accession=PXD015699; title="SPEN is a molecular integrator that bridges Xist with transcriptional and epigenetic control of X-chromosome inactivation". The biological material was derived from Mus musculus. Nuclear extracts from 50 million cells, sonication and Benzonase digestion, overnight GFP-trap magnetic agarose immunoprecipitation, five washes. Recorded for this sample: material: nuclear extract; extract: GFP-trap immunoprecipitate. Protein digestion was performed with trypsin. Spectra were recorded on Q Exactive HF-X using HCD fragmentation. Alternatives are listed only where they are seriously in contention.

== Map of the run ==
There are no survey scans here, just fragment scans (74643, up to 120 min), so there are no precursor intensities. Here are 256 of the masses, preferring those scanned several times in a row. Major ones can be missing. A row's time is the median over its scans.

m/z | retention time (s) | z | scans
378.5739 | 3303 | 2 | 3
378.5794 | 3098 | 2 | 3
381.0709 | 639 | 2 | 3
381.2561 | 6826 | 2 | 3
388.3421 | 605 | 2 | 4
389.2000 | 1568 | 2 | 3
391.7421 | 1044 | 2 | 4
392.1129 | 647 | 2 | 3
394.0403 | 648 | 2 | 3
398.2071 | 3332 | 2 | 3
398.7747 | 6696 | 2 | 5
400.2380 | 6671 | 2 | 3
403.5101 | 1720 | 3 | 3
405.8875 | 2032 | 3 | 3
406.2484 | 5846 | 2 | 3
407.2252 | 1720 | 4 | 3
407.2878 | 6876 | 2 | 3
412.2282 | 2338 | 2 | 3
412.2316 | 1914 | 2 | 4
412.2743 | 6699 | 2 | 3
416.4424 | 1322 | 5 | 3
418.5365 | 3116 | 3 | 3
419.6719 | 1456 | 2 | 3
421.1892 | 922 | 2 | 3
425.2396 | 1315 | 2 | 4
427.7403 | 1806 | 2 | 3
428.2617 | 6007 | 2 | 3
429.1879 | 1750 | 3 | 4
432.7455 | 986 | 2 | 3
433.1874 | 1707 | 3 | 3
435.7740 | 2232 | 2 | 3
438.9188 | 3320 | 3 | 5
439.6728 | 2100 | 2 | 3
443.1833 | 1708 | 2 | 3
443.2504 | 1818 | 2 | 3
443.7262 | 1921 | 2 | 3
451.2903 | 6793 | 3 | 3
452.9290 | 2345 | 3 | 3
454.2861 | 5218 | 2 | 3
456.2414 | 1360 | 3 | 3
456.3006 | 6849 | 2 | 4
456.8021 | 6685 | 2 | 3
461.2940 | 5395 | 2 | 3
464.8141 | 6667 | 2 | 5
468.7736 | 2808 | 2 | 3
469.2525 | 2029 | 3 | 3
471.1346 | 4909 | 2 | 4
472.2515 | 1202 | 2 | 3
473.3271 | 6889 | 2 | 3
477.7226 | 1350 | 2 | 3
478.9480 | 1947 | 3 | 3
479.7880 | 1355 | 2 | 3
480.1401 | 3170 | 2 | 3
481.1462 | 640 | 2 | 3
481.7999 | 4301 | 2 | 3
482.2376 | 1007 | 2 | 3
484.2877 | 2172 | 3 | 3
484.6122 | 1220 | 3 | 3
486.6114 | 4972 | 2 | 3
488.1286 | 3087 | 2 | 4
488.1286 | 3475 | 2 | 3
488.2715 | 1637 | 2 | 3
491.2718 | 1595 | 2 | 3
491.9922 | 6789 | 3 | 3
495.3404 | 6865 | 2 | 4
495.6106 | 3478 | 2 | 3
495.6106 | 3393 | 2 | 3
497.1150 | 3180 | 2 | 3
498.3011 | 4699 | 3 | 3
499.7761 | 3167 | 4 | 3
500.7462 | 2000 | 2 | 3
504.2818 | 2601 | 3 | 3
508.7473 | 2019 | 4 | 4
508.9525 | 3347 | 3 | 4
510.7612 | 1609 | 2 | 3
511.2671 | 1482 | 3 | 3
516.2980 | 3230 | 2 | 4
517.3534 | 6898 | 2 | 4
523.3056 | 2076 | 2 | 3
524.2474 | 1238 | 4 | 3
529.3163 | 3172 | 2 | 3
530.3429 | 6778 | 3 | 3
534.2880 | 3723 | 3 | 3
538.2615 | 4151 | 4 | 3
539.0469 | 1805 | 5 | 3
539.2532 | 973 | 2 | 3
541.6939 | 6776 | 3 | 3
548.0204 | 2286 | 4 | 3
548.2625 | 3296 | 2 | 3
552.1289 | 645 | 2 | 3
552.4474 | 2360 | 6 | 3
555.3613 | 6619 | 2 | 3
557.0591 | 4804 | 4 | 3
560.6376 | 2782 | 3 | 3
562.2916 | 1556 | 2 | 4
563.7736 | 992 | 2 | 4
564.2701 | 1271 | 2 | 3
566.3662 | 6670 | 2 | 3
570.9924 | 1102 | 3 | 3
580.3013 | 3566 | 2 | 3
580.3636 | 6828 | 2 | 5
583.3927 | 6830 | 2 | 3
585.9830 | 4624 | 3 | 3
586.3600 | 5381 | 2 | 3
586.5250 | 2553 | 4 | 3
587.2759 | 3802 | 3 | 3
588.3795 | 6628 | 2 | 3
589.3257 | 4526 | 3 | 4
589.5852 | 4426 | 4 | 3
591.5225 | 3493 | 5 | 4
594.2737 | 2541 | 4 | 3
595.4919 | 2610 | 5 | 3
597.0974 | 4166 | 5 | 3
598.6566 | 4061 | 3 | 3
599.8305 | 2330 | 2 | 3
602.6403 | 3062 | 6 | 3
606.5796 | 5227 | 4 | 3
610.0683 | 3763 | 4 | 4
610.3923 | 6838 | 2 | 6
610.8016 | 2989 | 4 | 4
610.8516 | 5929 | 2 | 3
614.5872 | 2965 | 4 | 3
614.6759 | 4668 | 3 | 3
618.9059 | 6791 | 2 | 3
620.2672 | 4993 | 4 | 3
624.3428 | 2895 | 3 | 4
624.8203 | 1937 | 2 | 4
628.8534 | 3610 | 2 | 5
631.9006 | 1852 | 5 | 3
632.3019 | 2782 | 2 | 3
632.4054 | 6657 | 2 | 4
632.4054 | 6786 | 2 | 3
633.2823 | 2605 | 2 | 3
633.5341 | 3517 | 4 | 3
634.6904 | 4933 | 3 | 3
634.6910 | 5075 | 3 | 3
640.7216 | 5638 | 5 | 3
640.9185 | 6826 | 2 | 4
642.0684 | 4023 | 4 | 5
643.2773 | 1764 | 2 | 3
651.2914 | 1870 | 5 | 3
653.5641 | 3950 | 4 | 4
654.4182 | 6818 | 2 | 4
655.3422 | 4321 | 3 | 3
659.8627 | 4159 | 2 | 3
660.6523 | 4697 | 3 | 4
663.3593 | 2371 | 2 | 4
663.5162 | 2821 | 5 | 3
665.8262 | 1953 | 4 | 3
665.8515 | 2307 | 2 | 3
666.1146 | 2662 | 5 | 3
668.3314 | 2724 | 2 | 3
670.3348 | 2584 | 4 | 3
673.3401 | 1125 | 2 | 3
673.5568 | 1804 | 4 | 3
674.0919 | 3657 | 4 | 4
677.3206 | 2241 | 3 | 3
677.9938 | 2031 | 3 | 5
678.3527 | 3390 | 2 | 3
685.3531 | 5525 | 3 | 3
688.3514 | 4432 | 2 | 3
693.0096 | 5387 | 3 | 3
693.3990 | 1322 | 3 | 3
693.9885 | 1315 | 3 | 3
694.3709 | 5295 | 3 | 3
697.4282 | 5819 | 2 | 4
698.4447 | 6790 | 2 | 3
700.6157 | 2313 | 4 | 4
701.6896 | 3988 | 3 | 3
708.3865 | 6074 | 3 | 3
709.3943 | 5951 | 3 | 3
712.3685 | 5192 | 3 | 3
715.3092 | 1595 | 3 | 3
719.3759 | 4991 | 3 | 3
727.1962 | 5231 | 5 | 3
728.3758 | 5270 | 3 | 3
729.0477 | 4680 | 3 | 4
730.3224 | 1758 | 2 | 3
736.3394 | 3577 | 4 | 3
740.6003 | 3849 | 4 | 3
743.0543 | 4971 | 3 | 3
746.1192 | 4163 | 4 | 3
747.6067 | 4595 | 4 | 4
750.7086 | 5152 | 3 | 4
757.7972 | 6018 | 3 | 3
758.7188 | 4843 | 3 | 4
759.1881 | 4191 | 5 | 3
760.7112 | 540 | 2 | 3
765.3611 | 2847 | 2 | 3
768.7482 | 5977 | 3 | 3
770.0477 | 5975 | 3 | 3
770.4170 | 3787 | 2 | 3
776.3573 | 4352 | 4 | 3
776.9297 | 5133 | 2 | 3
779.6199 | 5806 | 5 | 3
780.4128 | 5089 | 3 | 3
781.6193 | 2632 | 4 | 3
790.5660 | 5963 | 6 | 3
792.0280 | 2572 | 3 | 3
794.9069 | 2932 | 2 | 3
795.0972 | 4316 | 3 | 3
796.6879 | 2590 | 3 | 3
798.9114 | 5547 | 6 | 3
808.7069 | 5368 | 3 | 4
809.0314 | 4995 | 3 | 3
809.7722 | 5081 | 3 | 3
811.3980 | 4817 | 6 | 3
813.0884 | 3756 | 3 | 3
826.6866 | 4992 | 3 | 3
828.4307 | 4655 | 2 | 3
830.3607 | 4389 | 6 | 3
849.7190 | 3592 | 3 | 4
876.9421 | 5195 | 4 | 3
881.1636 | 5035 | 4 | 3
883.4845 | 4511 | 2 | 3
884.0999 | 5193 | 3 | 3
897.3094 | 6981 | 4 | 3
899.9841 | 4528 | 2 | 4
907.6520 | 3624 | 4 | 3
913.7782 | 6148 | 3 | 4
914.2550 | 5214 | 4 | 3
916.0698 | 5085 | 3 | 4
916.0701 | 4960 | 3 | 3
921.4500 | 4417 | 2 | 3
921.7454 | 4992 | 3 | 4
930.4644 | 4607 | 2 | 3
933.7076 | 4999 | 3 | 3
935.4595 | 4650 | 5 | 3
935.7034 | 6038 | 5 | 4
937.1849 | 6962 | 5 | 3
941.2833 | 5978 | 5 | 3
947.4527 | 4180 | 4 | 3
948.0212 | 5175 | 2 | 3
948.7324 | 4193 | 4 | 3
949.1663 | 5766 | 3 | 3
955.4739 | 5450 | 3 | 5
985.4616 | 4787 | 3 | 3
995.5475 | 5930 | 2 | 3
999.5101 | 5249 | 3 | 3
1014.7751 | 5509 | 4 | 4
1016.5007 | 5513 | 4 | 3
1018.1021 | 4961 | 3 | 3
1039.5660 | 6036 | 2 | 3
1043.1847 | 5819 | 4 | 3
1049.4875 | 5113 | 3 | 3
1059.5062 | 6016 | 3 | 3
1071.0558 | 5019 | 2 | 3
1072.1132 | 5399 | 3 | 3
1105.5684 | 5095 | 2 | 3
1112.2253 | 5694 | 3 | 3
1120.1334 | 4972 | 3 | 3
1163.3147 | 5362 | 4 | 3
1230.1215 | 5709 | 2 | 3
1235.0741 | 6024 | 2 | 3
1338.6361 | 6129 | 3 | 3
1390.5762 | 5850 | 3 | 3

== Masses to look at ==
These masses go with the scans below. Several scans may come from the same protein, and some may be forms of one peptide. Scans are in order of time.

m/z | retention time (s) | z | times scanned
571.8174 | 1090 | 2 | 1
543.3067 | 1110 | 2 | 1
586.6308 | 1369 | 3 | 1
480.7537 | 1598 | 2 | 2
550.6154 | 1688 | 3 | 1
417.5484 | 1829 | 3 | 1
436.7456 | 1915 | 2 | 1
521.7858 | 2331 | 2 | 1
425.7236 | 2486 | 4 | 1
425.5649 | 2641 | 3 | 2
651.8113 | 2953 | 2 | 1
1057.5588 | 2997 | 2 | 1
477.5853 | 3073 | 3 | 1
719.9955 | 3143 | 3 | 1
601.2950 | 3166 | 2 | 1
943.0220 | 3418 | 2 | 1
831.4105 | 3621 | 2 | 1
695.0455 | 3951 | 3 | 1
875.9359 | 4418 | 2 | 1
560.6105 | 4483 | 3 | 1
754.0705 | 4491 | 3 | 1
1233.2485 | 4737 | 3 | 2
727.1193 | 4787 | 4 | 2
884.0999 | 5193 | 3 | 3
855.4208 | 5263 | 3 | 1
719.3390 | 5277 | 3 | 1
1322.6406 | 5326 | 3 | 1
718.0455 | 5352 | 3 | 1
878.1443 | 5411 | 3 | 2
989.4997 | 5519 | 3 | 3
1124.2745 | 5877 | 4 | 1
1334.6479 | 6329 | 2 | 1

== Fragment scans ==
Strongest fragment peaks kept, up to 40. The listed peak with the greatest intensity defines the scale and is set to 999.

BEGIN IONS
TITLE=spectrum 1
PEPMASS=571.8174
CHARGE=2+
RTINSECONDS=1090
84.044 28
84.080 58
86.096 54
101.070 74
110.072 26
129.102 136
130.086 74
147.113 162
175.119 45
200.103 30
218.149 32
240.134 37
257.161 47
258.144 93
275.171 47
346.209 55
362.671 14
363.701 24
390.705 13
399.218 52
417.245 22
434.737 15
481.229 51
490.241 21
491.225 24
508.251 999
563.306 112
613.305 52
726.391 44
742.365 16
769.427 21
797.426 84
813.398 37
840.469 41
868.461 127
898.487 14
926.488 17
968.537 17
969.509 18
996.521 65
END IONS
Identified fragments: y1 +K = 147.11, y2 +Q = 275.17, y3 +A = 346.21, y4 +A = 417.25, b5 = 613.31, b6 +L = 726.39, b6++ = 363.70, b7 +A = 797.43, b7++ = 399.22, b8 +A = 868.46, b8++ = 434.74, b9 +Q = 996.52, y1-H2O = 129.10, y1-NH3 = 130.09, y2-H2O = 257.16, y2-NH3 = 258.14, b7-NH3++ = 390.71, a1 = 101.07, a7 = 769.43, a8 = 840.47, precursor-NH3++ = 563.31, int QA = 200.10, imm E-H2O = 84.04, imm K-NH3 = 84.08, imm L/I = 86.10
Best candidate: QRQAELAAQK - 99%

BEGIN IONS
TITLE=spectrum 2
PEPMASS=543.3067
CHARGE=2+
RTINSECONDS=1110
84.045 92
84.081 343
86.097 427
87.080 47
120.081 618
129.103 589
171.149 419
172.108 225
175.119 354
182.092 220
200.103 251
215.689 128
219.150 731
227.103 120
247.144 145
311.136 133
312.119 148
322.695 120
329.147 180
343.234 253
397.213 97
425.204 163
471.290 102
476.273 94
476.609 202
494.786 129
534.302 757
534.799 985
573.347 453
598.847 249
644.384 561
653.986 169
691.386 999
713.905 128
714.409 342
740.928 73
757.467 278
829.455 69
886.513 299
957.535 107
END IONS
Identified fragments: y1 +R = 175.12, y5 = 573.35, y6 +A = 644.38, y6++ = 322.70, y7 +L = 757.47, y8 +E = 886.51, b2 +QA = 200.10, b3 +E = 329.15, b2-H2O = 182.09, b3-H2O = 311.14, b3-NH3 = 312.12, b4-NH3 = 425.20, a2 = 172.11, precursor-H2O++ = 534.30, precursor-NH3++ = 534.80, imm E-H2O = 84.05, imm K-NH3 = 84.08, imm L/I = 86.10
Best candidate: QAELAAQKAR - 99%

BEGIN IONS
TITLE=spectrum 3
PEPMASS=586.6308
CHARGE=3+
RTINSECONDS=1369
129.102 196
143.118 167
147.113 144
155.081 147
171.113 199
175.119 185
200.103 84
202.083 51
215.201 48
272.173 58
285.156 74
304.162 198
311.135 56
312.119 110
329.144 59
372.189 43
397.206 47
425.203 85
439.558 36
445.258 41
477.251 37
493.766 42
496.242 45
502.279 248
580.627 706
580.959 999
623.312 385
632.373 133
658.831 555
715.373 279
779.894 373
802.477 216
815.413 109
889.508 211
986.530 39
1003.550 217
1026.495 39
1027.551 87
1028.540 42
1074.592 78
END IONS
Relative to scan 2, this peptide measures about 672.27 Da heavier. The peaks in common include scan 2's b2, b3 and y1. Shifted by that mass, divided by the ion's charge: that scan's y6++ to 658.83 (y11++ here).
Identified fragments: y1 +R = 175.12, y2 +E = 304.16, y10++ = 623.31, y11++ +A = 658.83, y12++ +L = 715.37, y12+++ = 477.25, y13++ +E = 779.89, y14++ +A = 815.41, b2 +QA = 200.10, b3 +E = 329.14, b3-H2O = 311.14, b3-NH3 = 312.12, b4-NH3 = 425.20, b5-NH3 = 496.24, precursor-H2O+++ = 580.63, precursor-NH3+++ = 580.96
Best candidate: QAELAAQKAREEEER - 99%

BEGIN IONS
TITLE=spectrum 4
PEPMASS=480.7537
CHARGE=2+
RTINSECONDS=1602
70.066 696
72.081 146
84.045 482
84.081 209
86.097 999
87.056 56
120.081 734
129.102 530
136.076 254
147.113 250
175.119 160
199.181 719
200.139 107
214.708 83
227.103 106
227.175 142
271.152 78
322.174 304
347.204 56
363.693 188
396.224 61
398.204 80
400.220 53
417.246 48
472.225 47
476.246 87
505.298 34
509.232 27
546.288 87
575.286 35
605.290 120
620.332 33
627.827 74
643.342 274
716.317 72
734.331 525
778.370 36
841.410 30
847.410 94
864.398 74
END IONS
Identified fragments: y1 +R = 175.12, y3 +TA = 347.20, y4 +E = 476.25, y5 +E = 605.29, y6 +E = 734.33, y7 +I = 847.41, b2 +LI = 227.18, y6-H2O = 716.32, a2 = 199.18, imm E-H2O = 84.05, imm L/I = 86.10
Best candidate: LIEEETAR - 99%

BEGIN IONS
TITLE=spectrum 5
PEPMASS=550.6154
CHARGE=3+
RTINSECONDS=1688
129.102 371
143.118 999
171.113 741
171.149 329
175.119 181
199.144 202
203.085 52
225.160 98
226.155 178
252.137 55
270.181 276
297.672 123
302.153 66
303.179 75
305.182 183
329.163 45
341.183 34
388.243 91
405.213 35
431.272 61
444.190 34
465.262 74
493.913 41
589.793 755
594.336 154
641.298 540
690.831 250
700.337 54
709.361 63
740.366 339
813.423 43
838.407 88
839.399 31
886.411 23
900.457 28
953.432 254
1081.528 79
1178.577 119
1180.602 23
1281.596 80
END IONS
Identified fragments: y1 +R = 175.12, y2 +Q = 303.18, y3 +K = 431.27, y4 +Y = 594.34, y4++ = 297.67, y5 +D = 709.36, y6 +E = 838.41, y7 +D = 953.43, y8 +K = 1081.53, y9 +P = 1178.58, y9++ = 589.79, y10 +C = 1281.60, y10++ = 641.30, y11++ +V = 690.83, y12++ +V = 740.37, y12+++ = 493.91, b2 +AV = 171.11, b3 +V = 270.18, a2 = 143.12, int VV-CO = 171.15, int VV = 199.14, int VC = 203.09, int PK = 226.16, int VVC = 302.15, int CPK = 329.16, int PKD = 341.18, int CPKD = 444.19
Best candidate: AVVVCPKDEDYKQR - 99%

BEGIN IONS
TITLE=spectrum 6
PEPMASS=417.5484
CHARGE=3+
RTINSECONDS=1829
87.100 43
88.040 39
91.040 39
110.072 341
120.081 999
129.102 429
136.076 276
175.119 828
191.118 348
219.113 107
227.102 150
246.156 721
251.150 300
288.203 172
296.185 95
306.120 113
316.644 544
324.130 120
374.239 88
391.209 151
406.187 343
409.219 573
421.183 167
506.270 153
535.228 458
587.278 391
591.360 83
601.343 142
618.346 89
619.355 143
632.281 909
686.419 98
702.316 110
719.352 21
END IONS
Identified fragments: y1 +R = 175.12, y3 +QC = 406.19, y4 +E = 535.23, y5 +P = 632.28, y5++ = 316.64, b2 +LH = 251.15, b4 +TG = 409.22, b5 +P = 506.27, b6 +L = 619.36, b4-H2O = 391.21, b6-H2O = 601.34, a6 = 591.36, int PE = 227.10, imm H = 110.07
Best candidate: LHTGPLPEQCR - 99%

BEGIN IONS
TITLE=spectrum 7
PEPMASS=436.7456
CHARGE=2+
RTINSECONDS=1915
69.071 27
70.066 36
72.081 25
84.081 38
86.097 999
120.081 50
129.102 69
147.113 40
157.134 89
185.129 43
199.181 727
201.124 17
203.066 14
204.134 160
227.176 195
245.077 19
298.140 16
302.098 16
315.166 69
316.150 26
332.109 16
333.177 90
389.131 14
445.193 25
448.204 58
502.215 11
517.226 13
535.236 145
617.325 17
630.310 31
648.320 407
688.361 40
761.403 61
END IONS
Identified fragments: y5 = 617.33, y6 +A = 688.36, b2 +AL = 185.13, a2 = 157.13, imm L/I = 86.10
Best candidate: ALAAEEIR - 85%

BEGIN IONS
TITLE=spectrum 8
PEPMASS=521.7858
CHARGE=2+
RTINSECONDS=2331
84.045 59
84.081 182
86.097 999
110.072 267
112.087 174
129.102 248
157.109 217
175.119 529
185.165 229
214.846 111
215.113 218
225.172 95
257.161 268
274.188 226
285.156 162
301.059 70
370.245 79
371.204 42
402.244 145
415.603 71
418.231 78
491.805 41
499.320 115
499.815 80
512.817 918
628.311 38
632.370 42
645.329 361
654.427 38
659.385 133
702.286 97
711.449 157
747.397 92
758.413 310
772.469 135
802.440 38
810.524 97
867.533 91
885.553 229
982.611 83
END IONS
Identified fragments: y1 +R = 175.12, y2 +V = 274.19, y4 +GA = 402.24, y6 +NE = 645.33, y7 +L = 758.41, b4 = 285.16, y1-H2O = 157.11, y2-NH3 = 257.16, y6-NH3 = 628.31, imm E-H2O = 84.05, imm L/I = 86.10, imm R-NH3 = 112.09
Best candidate: GGGLLNEGAVR - 99%

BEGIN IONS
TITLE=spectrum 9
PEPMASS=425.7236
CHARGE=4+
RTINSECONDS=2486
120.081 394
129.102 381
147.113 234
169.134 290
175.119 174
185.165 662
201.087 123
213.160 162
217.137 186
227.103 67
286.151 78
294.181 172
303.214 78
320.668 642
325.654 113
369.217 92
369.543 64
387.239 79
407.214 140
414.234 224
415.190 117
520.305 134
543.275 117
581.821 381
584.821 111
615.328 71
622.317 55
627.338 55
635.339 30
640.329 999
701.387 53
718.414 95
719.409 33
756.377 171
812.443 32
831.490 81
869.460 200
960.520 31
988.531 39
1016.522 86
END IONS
Identified fragments: y1 +R = 175.12, b2 +RE = 286.15, b3 +E = 415.19, b6++ +LER = 407.21, b8++ +IL = 520.31, b9++ +E = 584.82, b10-H2O++ = 640.33
Best candidate: REELERILEENNR - 98%

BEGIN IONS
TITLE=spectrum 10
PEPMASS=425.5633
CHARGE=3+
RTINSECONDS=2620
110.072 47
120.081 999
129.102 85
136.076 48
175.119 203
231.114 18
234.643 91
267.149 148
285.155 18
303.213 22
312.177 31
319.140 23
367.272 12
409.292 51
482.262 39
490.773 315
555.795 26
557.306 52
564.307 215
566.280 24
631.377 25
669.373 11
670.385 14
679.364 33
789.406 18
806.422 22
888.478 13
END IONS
Identified fragments: y1 +R = 175.12, y2 +H = 312.18, y3++ +R = 234.64, y8++ = 490.77, y9++ +F = 564.31, y4-NH3 = 566.28, y5-NH3 = 679.36, y9-NH3++ = 555.80, a2 = 267.15, int GNI = 285.16, int FGN = 319.14, imm H = 110.07, imm F = 120.08
Best candidate: FFGNILDRHR - 99%

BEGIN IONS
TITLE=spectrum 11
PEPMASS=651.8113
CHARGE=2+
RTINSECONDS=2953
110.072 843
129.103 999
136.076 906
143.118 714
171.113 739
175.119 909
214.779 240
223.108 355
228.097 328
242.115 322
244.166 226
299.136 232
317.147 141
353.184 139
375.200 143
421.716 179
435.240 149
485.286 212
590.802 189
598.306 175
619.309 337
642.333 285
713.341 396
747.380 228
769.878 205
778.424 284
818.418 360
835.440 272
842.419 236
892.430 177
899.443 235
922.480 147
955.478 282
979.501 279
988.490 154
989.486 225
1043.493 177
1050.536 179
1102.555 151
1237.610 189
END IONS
Identified fragments: y1 +R = 175.12, y3 +LM[Oxidation] = 435.24, y4 +Y = 598.31, y6 +PF = 842.42, y6++ = 421.72, y7 +G = 899.44, y9 +GS = 1043.49, b4 = 317.15, y6-CH4SO = 778.42, y8-CH4SO = 922.48, y9-CH4SO = 979.50, y10-CH4SO = 1050.54, b3-H2O = 242.12, b4-H2O = 299.14, imm Y = 136.08
Best candidate: STAGSGPFYLM[Oxidation]R - 99%
Probably co-isolated: VASSALGMGPQHAMQIAER, charge 3, m/z 651.99; its peaks: b2 = 171.11, y3 = 375.20, y6 = 747.38, y7 = 818.42, y8 = 955.48, y11 = 1237.61

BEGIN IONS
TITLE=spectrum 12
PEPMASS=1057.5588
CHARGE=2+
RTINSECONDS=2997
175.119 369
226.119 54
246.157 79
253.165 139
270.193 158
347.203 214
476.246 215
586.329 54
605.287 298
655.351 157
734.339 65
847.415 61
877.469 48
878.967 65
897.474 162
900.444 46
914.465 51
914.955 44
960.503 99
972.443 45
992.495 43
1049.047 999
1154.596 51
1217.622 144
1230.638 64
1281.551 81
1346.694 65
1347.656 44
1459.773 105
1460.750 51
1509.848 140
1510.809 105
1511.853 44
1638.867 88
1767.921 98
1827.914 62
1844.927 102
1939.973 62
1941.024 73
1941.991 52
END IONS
Against scan 4, this peptide measures about 1153.61 Da heavier. The peaks in common include that scan's y1, y3, y4, y5, y6 and y7.
Identified fragments: y1 +R = 175.12, y2 +A = 246.16, y3 +T = 347.20, y4 +E = 476.25, y5 +E = 605.29, y6 +E = 734.34, y7 +I = 847.42, y8 +L = 960.50, y10 +EK = 1217.62, y11 +E = 1346.69, y12 +I = 1459.77, y15 +QQE = 1844.93, b2 +IR = 270.19, b5 +QQE = 655.35, b7 +IE = 897.47, b9 +EK = 1154.60, b12 +LIE = 1509.85, b13 +E = 1638.87, b14 +E = 1767.92, b16 +TA = 1939.97, y15-NH3 = 1827.91, y15-NH3++ = 914.47, y16-NH3++ = 992.50, b2-NH3 = 253.17, precursor-NH3++ = 1049.05
Best candidate: IRQQEIEEKLIEEETAR - 99%

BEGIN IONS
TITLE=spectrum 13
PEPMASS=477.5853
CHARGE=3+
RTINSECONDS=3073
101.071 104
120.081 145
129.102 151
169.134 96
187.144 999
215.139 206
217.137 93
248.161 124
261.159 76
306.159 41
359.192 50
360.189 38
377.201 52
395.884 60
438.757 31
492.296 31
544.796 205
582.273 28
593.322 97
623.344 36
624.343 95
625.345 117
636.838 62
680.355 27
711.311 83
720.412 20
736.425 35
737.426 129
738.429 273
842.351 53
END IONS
Identified fragments: y4 = 492.30, y6 +ID = 720.41, y7++ +R = 438.76, y9++ +PD = 544.80, y10++ +P = 593.32, y10+++ = 395.88, y11++ +S = 636.84, y12++ +S = 680.36, imm F = 120.08
Best candidate: ASSPPDRIDIFGR - 99%

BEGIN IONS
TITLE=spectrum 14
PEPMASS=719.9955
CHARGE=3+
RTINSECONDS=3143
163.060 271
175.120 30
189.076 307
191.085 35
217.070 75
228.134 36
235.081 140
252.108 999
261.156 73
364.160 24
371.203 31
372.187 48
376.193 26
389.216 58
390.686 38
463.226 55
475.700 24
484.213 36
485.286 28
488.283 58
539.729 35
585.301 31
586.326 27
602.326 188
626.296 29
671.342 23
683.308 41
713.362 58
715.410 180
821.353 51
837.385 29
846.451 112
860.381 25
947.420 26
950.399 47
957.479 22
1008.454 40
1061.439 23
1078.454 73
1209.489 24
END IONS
Identified fragments: nothing assigned
Best candidate: not identified
Seems to contain ions of: GGGGYGGSGDGYNGFGNDGGYGGGGPGYSGGSR, charge 4, m/z 719.29; its peaks: y1 = 175.12, y4 = 376.19, y5 = 463.23, y7 = 683.31, y9 = 837.39, y12 = 1008.45

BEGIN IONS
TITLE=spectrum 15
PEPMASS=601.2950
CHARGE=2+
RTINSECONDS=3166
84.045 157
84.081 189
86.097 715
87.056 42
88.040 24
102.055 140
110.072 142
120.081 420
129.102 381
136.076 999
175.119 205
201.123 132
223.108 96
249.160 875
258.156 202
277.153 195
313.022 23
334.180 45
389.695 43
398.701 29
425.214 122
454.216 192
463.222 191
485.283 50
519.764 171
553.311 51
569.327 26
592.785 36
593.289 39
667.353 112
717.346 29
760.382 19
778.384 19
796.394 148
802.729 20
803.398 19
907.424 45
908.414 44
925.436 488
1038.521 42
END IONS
Identified fragments: y1 +R = 175.12, y3 +YS = 425.21, y4 +K = 553.31, y5 +N = 667.35, y5++ = 334.18, y6 +E = 796.39, y6++ = 398.70, y7 +E = 925.44, y7++ = 463.22, y8 +I = 1038.52, y8++ = 519.76, b2 +YI = 277.15, y6-H2O = 778.38, y6-H2O++ = 389.70, y7-H2O = 907.42, y7-NH3 = 908.41, y7-H2O++ = 454.22, a2 = 249.16, precursor-NH3++ = 592.79, imm E-H2O = 84.05, imm K-NH3 = 84.08, imm L/I = 86.10, imm N = 87.06, imm E = 102.06, imm Y = 136.08, precursor-NH3++ M+1 = 593.29
Best candidate: YIEENKYSR - 99%

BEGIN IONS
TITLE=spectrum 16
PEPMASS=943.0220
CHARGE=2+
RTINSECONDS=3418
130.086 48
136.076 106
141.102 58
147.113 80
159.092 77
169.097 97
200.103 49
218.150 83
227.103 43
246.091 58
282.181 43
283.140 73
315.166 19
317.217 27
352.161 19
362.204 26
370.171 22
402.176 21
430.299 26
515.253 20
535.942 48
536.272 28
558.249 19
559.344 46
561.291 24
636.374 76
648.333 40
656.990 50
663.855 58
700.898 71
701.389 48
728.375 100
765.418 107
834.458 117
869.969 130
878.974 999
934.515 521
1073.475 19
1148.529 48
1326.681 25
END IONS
Identified fragments: y1 +K = 147.11, y2 +A = 218.15, y3 +V = 317.22, y4 +L = 430.30, y5 +E = 559.34, y11++ = 636.37, y12++ +E = 700.90, y13++ +E = 765.42, b11++ = 663.86, b12++ +E = 728.38, b14++ +LV = 834.46, b15++ +A = 869.97, y1-NH3 = 130.09, precursor-NH3++ = 934.52
Best candidate: LIEEETARRVEELVAK - 99%

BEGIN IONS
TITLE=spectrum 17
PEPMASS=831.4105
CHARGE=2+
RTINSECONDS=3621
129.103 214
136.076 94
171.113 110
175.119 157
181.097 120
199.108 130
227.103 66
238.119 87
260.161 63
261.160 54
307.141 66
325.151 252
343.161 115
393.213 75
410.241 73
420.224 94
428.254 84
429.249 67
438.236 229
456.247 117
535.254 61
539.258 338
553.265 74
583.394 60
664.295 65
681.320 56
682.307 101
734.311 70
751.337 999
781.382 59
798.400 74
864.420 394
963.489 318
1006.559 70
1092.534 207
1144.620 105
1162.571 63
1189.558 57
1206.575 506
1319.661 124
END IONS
Identified fragments: y1 +R = 175.12, y4 +SYN = 539.26, y6 +PD = 751.34, y7 +I = 864.42, y8 +V = 963.49, y9 +E = 1092.53, y10 +N = 1206.58, y11 +L = 1319.66, b4 = 343.16, b5 +L = 456.25, b8 +NEV = 798.40, y6-NH3 = 734.31, y10-NH3 = 1189.56, b4-H2O = 325.15, b5-H2O = 438.24, b6-NH3 = 553.27, b7-H2O = 681.32, b7-NH3 = 682.31, a5 = 428.25, int PT-CO = 171.11, int PT-H2O = 181.10, int PT = 199.11, imm Y = 136.08
Best candidate: SGPTLNEVIPDSYNR - 99%

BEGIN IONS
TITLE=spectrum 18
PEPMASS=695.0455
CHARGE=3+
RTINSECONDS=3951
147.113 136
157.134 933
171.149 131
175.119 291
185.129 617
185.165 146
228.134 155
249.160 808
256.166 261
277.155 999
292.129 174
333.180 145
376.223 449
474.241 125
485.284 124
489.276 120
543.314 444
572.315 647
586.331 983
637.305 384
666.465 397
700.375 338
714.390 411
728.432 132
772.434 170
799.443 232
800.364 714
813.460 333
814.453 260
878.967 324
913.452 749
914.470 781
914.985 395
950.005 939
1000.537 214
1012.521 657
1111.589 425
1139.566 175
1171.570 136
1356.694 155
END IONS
Identified fragments: y1 +K = 147.11, y3 +AD = 333.18, y5 +PL = 543.31, y7 +GK = 728.43, y14++ = 814.45, y15++ +E = 878.97, y17++ +AA = 950.01, b2 +AL = 185.13, b3 +A = 256.17, a2 = 157.13
Best candidate: ALAAEEIRQMLEGKPLADK - 90%
Probably co-isolated: YLVVLYYNANR, charge 2, m/z 694.37; its peaks: y1 = 175.12, b2 = 277.16, b3 = 376.22, y4 = 474.24, y5 = 637.31, y6 = 800.36, y7 = 913.45, y8 = 1012.52, y9 = 1111.59

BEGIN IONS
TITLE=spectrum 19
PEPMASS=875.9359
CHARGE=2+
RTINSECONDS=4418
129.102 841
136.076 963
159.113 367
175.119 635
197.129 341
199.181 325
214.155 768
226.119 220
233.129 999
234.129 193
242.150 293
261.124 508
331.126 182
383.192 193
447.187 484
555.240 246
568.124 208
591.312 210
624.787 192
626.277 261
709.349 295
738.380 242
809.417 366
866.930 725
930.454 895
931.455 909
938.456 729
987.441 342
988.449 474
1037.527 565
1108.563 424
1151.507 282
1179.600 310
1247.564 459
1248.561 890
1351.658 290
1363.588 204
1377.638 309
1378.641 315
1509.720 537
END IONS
Identified fragments: y1 +R = 175.12, y5 = 591.31, y6 +F = 738.38, y7 +A = 809.42, y8 +E = 938.46, y9 +V = 1037.53, y10 +A = 1108.56, y11 +A = 1179.60, y13 +GD = 1351.66, y15 +GT = 1509.72, b2 +QI = 242.15, b4-NH3 = 383.19, b6-NH3 = 555.24, b7-NH3 = 626.28, a2 = 214.16, precursor-H2O++ = 866.93, int GTGD = 331.13
Best candidate: QIGTGDAAVEAFSELSR - 99%
Probably co-isolated: DVRDTTLEPYADPYYDYEIER, charge 3, m/z 875.07; its peaks: y5 = 709.35, b8 = 930.45, y7 = 987.44, y9 = 1247.56

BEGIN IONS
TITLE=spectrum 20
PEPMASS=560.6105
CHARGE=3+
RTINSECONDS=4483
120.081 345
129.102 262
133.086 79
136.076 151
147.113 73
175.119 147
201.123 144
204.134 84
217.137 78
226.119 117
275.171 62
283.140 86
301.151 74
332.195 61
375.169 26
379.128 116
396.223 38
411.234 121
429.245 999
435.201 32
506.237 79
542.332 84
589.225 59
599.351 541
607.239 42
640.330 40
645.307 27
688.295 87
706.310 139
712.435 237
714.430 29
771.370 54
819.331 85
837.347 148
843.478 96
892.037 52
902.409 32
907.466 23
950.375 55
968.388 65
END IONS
Identified fragments: y1 +K = 147.11, y2 +G = 204.13, y3 +A = 275.17, y4 +G = 332.20, y5 +P = 429.25, y6 +L = 542.33, y7 +G = 599.35, y8 +I = 712.44, b8 = 968.39, y1-H2O = 129.10, b2-H2O = 226.12, b8-H2O = 950.38, int PGAG = 283.14
Best candidate: KDCEVVM[Oxidation]M[Oxidation]IGLPGAGK - 99%

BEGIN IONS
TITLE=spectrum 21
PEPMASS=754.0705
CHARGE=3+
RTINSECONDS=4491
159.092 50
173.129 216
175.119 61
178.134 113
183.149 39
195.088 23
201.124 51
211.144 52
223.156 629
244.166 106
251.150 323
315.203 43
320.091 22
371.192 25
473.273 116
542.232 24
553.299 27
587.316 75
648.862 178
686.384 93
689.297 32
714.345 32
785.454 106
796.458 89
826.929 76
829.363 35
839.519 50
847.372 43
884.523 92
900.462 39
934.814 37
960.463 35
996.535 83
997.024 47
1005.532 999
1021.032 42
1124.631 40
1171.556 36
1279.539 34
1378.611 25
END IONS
Identified fragments: y1 +R = 175.12, y10++ = 648.86, y14++ = 826.93, y15++ +F = 900.46, y17++ +PL = 1005.53, b2 +HI = 251.15, y17-H2O++ = 996.54, y17-NH3++ = 997.02, a2 = 223.16, int IP-CO = 183.15, int IP = 211.14, imm W = 159.09
Best candidate: HIPLFPGSDWRDLPNIQVR - 90%
Probably co-isolated: GHFEAFGTLTDCVVVVNPQTK, charge 3, m/z 754.71; its peaks: b2 = 195.09, y4 = 473.27, b5 = 542.23, y5 = 587.32, y6 = 686.38, y7 = 785.45, b8 = 847.37, y8 = 884.52, b9 = 960.46, b12 = 1279.54, b13 = 1378.61

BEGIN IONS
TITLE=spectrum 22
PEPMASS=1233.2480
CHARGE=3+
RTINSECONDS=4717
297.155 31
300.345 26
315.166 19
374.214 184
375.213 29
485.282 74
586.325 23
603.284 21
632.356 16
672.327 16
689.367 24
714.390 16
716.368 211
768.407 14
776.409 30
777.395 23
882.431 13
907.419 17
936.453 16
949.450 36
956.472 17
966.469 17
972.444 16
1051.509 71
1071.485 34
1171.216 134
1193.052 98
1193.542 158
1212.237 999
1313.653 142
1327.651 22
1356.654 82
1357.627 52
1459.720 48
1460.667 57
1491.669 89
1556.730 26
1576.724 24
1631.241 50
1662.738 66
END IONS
Identified fragments: y4 = 374.21, y7 +GGD = 603.28, y8 +L = 716.37, y15 = 1356.65, y23++ = 1071.49, y25++ +NE = 1193.05, y35+++ = 1171.22, b12 = 1313.65, b14 +NE = 1556.73, b18++ = 949.45, b29++ = 1491.67, b31++ +LG = 1576.72, b33++ +GD = 1662.74
Best candidate: ADLMDRLQAALDNEAGGRPAM[Oxidation]EPGNGSLDLGGDAAGR - 60%

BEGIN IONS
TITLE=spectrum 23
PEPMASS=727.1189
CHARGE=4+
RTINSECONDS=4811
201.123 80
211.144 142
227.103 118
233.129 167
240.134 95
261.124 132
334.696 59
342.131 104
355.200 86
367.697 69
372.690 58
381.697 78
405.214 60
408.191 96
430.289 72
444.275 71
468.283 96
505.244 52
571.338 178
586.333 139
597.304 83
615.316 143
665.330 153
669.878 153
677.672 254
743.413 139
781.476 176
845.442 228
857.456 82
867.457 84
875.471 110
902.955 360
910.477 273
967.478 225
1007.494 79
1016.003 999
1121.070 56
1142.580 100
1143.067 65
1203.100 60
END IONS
Identified fragments: y3 +RVR = 430.29, y11++ = 669.88, y12++ +F = 743.41, y14++ +CT = 845.44, y15++ +D = 902.96, y16++ +E = 967.48, y17++ +P = 1016.00, y17+++ = 677.67, y19++ +PI = 1121.07, b3 +EKP = 355.20, b5 +YF = 665.33, b6++ +P = 381.70, b7 +I = 875.47, y17-NH3++ = 1007.49, b2-H2O = 240.13, b6-H2O++ = 372.69, b7-H2O = 857.46, int PI = 211.14, int PE = 227.10, int PY-CO = 233.13, int PY = 261.12, int PED = 342.13, int PYF = 408.19, int PYFP = 505.24
Best candidate: EKPYFPIPEDCTFIQNVPLEDRVR - 90%

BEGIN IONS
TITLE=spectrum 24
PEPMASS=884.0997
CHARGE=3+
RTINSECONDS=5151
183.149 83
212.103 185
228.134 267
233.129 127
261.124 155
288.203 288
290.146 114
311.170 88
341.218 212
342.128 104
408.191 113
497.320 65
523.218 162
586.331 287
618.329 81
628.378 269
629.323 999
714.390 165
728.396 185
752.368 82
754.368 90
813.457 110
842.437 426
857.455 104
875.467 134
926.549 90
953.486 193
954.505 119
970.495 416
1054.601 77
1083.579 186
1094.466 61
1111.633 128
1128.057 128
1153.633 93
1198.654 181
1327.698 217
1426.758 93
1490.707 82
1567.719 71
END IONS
Identified fragments: y2 +DR = 290.15, y5 +PLE = 629.32, y6 +V = 728.40, y7 +N = 842.44, y8 +Q = 970.50, y9 +I = 1083.58, b7 = 875.47, b13 = 1567.72, b7-H2O = 857.46, b8-H2O = 954.51, int PY-CO = 233.13, int PY = 261.12, int NVP = 311.17, int PED = 342.13, int PYF = 408.19, int PYFPI = 618.33
Best candidate: EKPYFPIPEDCTFIQNVPLEDR - 90%

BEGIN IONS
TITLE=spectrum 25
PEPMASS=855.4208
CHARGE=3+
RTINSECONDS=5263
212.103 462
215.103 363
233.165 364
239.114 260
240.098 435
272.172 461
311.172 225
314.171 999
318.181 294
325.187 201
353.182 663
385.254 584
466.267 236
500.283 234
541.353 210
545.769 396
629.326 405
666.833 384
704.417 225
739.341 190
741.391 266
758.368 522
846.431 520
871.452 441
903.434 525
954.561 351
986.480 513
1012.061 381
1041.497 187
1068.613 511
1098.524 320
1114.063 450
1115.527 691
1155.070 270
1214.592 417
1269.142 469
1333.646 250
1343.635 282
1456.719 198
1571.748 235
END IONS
Identified fragments: y2 +PR = 272.17, y3 +I = 385.25, y4 +D = 500.28, y5 +E = 629.33, y6 +E = 758.37, y7 +L = 871.45, y8 +D = 986.48, y9 +E = 1115.53, y10 +V = 1214.59, y11 +E = 1343.64, y12 +L = 1456.72, y13 +D = 1571.75, y15++ +PH = 903.43, y17++ +EF = 1041.50, b2-H2O = 239.11, b2-NH3 = 240.10, b3-NH3 = 353.18, b4-NH3 = 466.27, b6-H2O = 741.39, b9-H2O++ = 545.77, b11-NH3 = 1333.65, b11-H2O++ = 666.83
Best candidate: QQLLEFPHDLEVEDLEEDIPR - 99%

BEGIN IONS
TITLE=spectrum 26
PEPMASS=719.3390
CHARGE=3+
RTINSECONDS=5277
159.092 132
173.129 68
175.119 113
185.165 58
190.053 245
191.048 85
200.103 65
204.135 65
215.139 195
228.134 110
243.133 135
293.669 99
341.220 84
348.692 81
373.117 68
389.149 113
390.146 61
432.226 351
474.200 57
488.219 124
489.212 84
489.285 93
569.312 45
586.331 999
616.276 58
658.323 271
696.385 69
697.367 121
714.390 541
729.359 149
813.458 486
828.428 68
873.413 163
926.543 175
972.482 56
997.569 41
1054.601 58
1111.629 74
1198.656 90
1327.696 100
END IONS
Identified fragments: y2 +GK = 204.14, y4 +PM = 432.23, y6 +PE = 658.32, y8 +TN = 873.41, y9 +V = 972.48, b2 +LE = 243.13, a2 = 215.14, imm W = 159.09
Best candidate: LEWDGFFSTTVTNPEPMGK - 90%

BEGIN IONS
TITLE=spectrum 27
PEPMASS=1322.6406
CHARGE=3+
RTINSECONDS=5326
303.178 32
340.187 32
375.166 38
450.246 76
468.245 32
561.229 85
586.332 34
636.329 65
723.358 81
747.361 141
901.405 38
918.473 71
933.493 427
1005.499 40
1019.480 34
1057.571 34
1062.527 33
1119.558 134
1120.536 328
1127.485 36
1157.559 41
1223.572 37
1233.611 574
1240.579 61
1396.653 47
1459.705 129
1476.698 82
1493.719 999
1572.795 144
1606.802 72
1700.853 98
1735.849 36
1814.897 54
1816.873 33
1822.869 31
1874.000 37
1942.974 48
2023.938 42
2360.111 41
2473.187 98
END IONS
Identified fragments: y2 +QR = 303.18, y3 +F = 450.25, y4 +W = 636.33, y5 +S = 723.36, y7 +PL = 933.49, y8 +E = 1062.53, y9 +G = 1119.56, y11 +YN = 1396.65, y12 +P = 1493.72, y12++ = 747.36, y13 +I = 1606.80, y14 +E = 1735.85, y15 +S = 1822.87, y17 +SN = 2023.94, b8 = 918.47, b9 +S = 1005.50, b10 +D = 1120.54, b11 +L = 1233.61, b13 +PE = 1459.71, b14 +I = 1572.80, b15 +Q = 1700.85, b16 +N = 1814.90, b18 +GA = 1942.97, b22 = 2360.11, b23 +I = 2473.19, y12-NH3 = 1476.70, y32-H2O++ = 1816.87, int LPE = 340.19, int PYN = 375.17, int PEIQ = 468.25, int PYNGE = 561.23
Best candidate: TITVRDTMSDLPEIQNGASNSEIPYNGEPLSWFQR - 95%

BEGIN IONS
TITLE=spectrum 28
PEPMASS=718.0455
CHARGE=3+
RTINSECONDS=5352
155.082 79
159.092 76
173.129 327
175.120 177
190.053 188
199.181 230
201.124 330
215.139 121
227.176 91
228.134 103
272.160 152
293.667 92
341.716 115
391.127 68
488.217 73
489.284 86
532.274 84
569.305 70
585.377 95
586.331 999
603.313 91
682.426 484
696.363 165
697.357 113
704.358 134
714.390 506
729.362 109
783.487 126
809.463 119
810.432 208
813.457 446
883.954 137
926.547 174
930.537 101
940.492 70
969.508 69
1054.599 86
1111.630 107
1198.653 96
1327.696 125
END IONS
Identified fragments: y1 +R = 175.12, y5 = 585.38, y6 +P = 682.43, y6++ = 341.72, y7 +T = 783.49, y8 +F = 930.54, b2 +SL = 201.12, b3 +A = 272.16, a2 = 173.13
Best candidate: SLALSATSSGFAEFTPPSILR - 90%

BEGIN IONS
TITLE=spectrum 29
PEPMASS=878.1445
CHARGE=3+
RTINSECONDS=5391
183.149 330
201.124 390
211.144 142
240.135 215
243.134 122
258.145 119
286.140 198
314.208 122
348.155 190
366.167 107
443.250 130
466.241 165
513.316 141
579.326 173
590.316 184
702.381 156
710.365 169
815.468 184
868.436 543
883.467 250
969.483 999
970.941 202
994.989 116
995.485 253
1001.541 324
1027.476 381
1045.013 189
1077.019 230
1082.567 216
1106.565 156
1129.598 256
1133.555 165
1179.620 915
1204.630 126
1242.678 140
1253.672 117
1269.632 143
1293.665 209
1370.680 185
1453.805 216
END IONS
Identified fragments: y4 = 466.24, y5 +L = 579.33, y6 +M = 710.37, y8 +GT = 868.44, y9 +T = 969.48, y10 +I = 1082.57, y11 +P = 1179.62, y11++ = 590.32, y12 +N = 1293.67, b2 +SL = 201.12, b3 +I = 314.21, b4 +E = 443.25, b14 = 1453.81, int PI-CO = 183.15, int PI = 211.14, int EK-H2O = 240.14, int IE = 243.13, int EK = 258.15
Best candidate: SLIEKPPILGGSFNPITGTMLSGFR - 90%

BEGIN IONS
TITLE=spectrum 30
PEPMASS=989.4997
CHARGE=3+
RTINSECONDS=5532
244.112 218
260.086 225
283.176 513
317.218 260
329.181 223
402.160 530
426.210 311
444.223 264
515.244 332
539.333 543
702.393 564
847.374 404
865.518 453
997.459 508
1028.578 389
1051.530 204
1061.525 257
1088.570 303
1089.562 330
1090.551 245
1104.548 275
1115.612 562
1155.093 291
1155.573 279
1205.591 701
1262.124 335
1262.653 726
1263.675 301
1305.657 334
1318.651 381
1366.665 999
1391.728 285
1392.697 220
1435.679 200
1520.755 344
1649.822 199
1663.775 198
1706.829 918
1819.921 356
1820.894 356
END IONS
Identified fragments: y3 +GIK = 317.22, y8 = 865.52, y9 +Y = 1028.58, y10 +S = 1115.61, y11 +F = 1262.65, y12 +E = 1391.73, y13 +E = 1520.76, y14 +E = 1649.82, y15 +G = 1706.83, y16 +L = 1819.92, y20++ = 1104.55, y21++ +T = 1155.09, y22++ +T = 1205.59, y23++ +L = 1262.12, y24++ +S = 1305.66, b4 = 444.22, b4-H2O = 426.21
Best candidate: IGWSLTTSGMLLGEEEFSYGYSLKGIK - 99%

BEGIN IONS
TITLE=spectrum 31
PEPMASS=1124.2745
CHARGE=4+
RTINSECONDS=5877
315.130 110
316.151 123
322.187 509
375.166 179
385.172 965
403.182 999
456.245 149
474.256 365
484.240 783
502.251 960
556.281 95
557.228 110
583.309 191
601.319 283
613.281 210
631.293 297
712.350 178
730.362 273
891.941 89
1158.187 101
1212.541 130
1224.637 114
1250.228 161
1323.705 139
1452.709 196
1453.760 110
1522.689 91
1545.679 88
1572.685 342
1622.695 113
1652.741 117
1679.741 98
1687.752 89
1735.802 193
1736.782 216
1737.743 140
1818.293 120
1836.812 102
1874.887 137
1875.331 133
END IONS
Identified fragments: y2 +FR = 322.19, b4 = 403.18, b5 +V = 502.25, b6 +V = 601.32, b7 +E = 730.36, y10-H2O++ = 613.28, b4-H2O = 385.17, b5-H2O = 484.24, b6-H2O = 583.31, b7-H2O = 712.35, a5 = 474.26, int NEA = 315.13, int DTV = 316.15, int PYN = 375.17, int LVEN = 456.25
Best candidate: VSDTVVEPYNATLSIHQLVENTDETYCIDNEALYDICFR selected as M+1 - 45% or VSDTVVEPYN[Deamidated]ATLSIHQLVENTDETYCIDNEALYDICFR - 5% or VSDTVVEPYNATLSIHQLVEN[Deamidated]TDETYCIDNEALYDICFR - 5%
Deamidation and a 13C precursor both add about 1 Da.

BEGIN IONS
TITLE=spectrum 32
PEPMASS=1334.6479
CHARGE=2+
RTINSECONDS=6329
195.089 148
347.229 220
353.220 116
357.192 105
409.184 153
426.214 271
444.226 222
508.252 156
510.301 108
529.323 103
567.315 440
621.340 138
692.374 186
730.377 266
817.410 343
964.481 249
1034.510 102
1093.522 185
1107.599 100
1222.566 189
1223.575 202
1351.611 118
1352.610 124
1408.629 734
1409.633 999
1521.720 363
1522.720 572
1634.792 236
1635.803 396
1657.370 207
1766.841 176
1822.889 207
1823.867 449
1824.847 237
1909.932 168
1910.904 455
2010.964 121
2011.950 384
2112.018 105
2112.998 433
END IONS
Against scan 30, the neutral mass is about 298.20 Da lighter. The peaks in common include scan 30's b4. Moved by the same mass: that scan's y8 to 567.32 (y5 here), y9 to 730.38 (y6 here), y10 to 817.41 (y7 here), y12 to 1093.52 (y9 here), y13 to 1222.57 (y10 here).
Identified fragments: y3 +SLK = 347.23, y4 +Y = 510.30, y5 +G = 567.32, y6 +Y = 730.38, y7 +S = 817.41, y8 +F = 964.48, y9 +E = 1093.52, y10 +E = 1222.57, y11 +E = 1351.61, y12 +G = 1408.63, y13 +L = 1521.72, y14 +L = 1634.79, y18 = 2010.96, y19 +T = 2112.02, b3 +IGW = 357.19, b4 +S = 444.23, b10 = 1034.51, b4-H2O = 426.21, y10 M+1 = 1223.58, y11 M+1 = 1352.61, y12 M+1 = 1409.63, y13 M+1 = 1522.72, y14 M+1 = 1635.80
Best candidate: IGWSLTTSGMLLGEEEFSYGYSLK - 99%

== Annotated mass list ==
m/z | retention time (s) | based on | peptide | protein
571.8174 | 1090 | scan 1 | QRQAELAAQK | Arglu1
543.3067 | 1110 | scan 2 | QAELAAQKAR | Arglu1
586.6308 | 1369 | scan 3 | QAELAAQKAREEEER | Arglu1
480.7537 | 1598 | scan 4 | LIEEETAR | Arglu1
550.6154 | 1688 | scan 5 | AVVVCPKDEDYKQR | Hnrnpu
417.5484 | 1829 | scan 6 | LHTGPLPEQCR | Med19
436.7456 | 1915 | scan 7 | ALAAEEIR | Wrnip1
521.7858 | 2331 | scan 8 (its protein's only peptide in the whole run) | GGGLLNEGAVR | Tfap2c (rests on one peptide)
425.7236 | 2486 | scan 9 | REELERILEENNR | Arglu1
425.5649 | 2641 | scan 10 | FFGNILDRHR | Dnmt1
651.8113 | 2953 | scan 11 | STAGSGPFYLM[Oxidation]R | Med19
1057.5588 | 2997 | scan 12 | IRQQEIEEKLIEEETAR | Arglu1
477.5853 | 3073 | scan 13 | ASSPPDRIDIFGR | Arglu1
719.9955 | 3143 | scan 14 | unknown | -
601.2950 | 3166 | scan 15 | YIEENKYSR | Hnrnpu
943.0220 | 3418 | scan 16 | LIEEETARRVEELVAK | Arglu1
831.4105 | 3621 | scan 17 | SGPTLNEVIPDSYNR | Ahctf1
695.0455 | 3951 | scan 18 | ALAAEEIRQMLEGKPLADK | Wrnip1
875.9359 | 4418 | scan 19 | QIGTGDAAVEAFSELSR | Ahctf1
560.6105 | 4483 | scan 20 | KDCEVVM[Oxidation]M[Oxidation]IGLPGAGK | Hnrnpu
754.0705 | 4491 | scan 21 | HIPLFPGSDWRDLPNIQVR | Dnmt1
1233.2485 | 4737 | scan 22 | ADLMDRLQAALDNEAGGRPAM[Oxidation]EPGNGSLDLGGDAAGR (uncertain) | Hnrnpu, if the peptide is right
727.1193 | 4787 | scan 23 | EKPYFPIPEDCTFIQNVPLEDRVR | Hnrnpu
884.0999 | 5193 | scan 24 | EKPYFPIPEDCTFIQNVPLEDR | Hnrnpu
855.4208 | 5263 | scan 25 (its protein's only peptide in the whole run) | QQLLEFPHDLEVEDLEEDIPR | Dpf1 (rests on one peptide)
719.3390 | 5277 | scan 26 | LEWDGFFSTTVTNPEPMGK | Dnmt1
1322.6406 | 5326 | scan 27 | TITVRDTMSDLPEIQNGASNSEIPYNGEPLSWFQR | Dnmt1
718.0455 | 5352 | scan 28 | SLALSATSSGFAEFTPPSILR | Ahctf1
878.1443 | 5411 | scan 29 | SLIEKPPILGGSFNPITGTMLSGFR | Med19
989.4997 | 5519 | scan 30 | IGWSLTTSGMLLGEEEFSYGYSLKGIK | Hnrnpu
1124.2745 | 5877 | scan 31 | VSDTVVEPYNATLSIHQLVENTDETYCIDNEALYDICFR selected as M+1 (only a guess) | Tubb3, if the peptide is right
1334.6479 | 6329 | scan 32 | IGWSLTTSGMLLGEEEFSYGYSLK | Hnrnpu

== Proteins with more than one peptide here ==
- Scans 1, 2, 3, 4, 9, 12, 13 and 16: 8 peptides of Arginine and glutamate-rich protein 1 (Arglu1, Q3UL36). These scans cover residues 73-85, 114-138, 177-193 and 196-208 of its 271 residues.
- Scans 5, 15, 20, 23, 24, 30 and 32: 7 peptides of Heterogeneous nuclear ribonucleoprotein U (Hnrnpu, Q8VEK3). These scans cover residues 236-244, 337-363, 439-462, 471-486 and 579-592 of its 800 residues. Scan 22 may belong here too.
- Scans 6, 11 and 29: 3 peptides of Mediator of RNA polymerase II transcription subunit 19 (Med19, Q8C1S0). These scans cover residues 58-69 and 129-164 of its 244 residues.
- Scans 7 and 18: 2 peptides of ATPase WRNIP1 (Wrnip1, Q91XU0). These scans cover residues 207-225 of its 660 residues.
- Scans 10, 21, 26 and 27: 4 peptides of DNA (cytosine-5)-methyltransferase 1 (Dnmt1, P13864). These scans cover residues 1367-1401, 1430-1448, 1519-1537 and 1567-1576 of its 1620 residues.
- Scans 17, 19 and 28: 3 peptides of Protein ELYS (Ahctf1, Q8CJF7). These scans cover residues 506-520, 1184-1204 and 1386-1402 of its 2243 residues.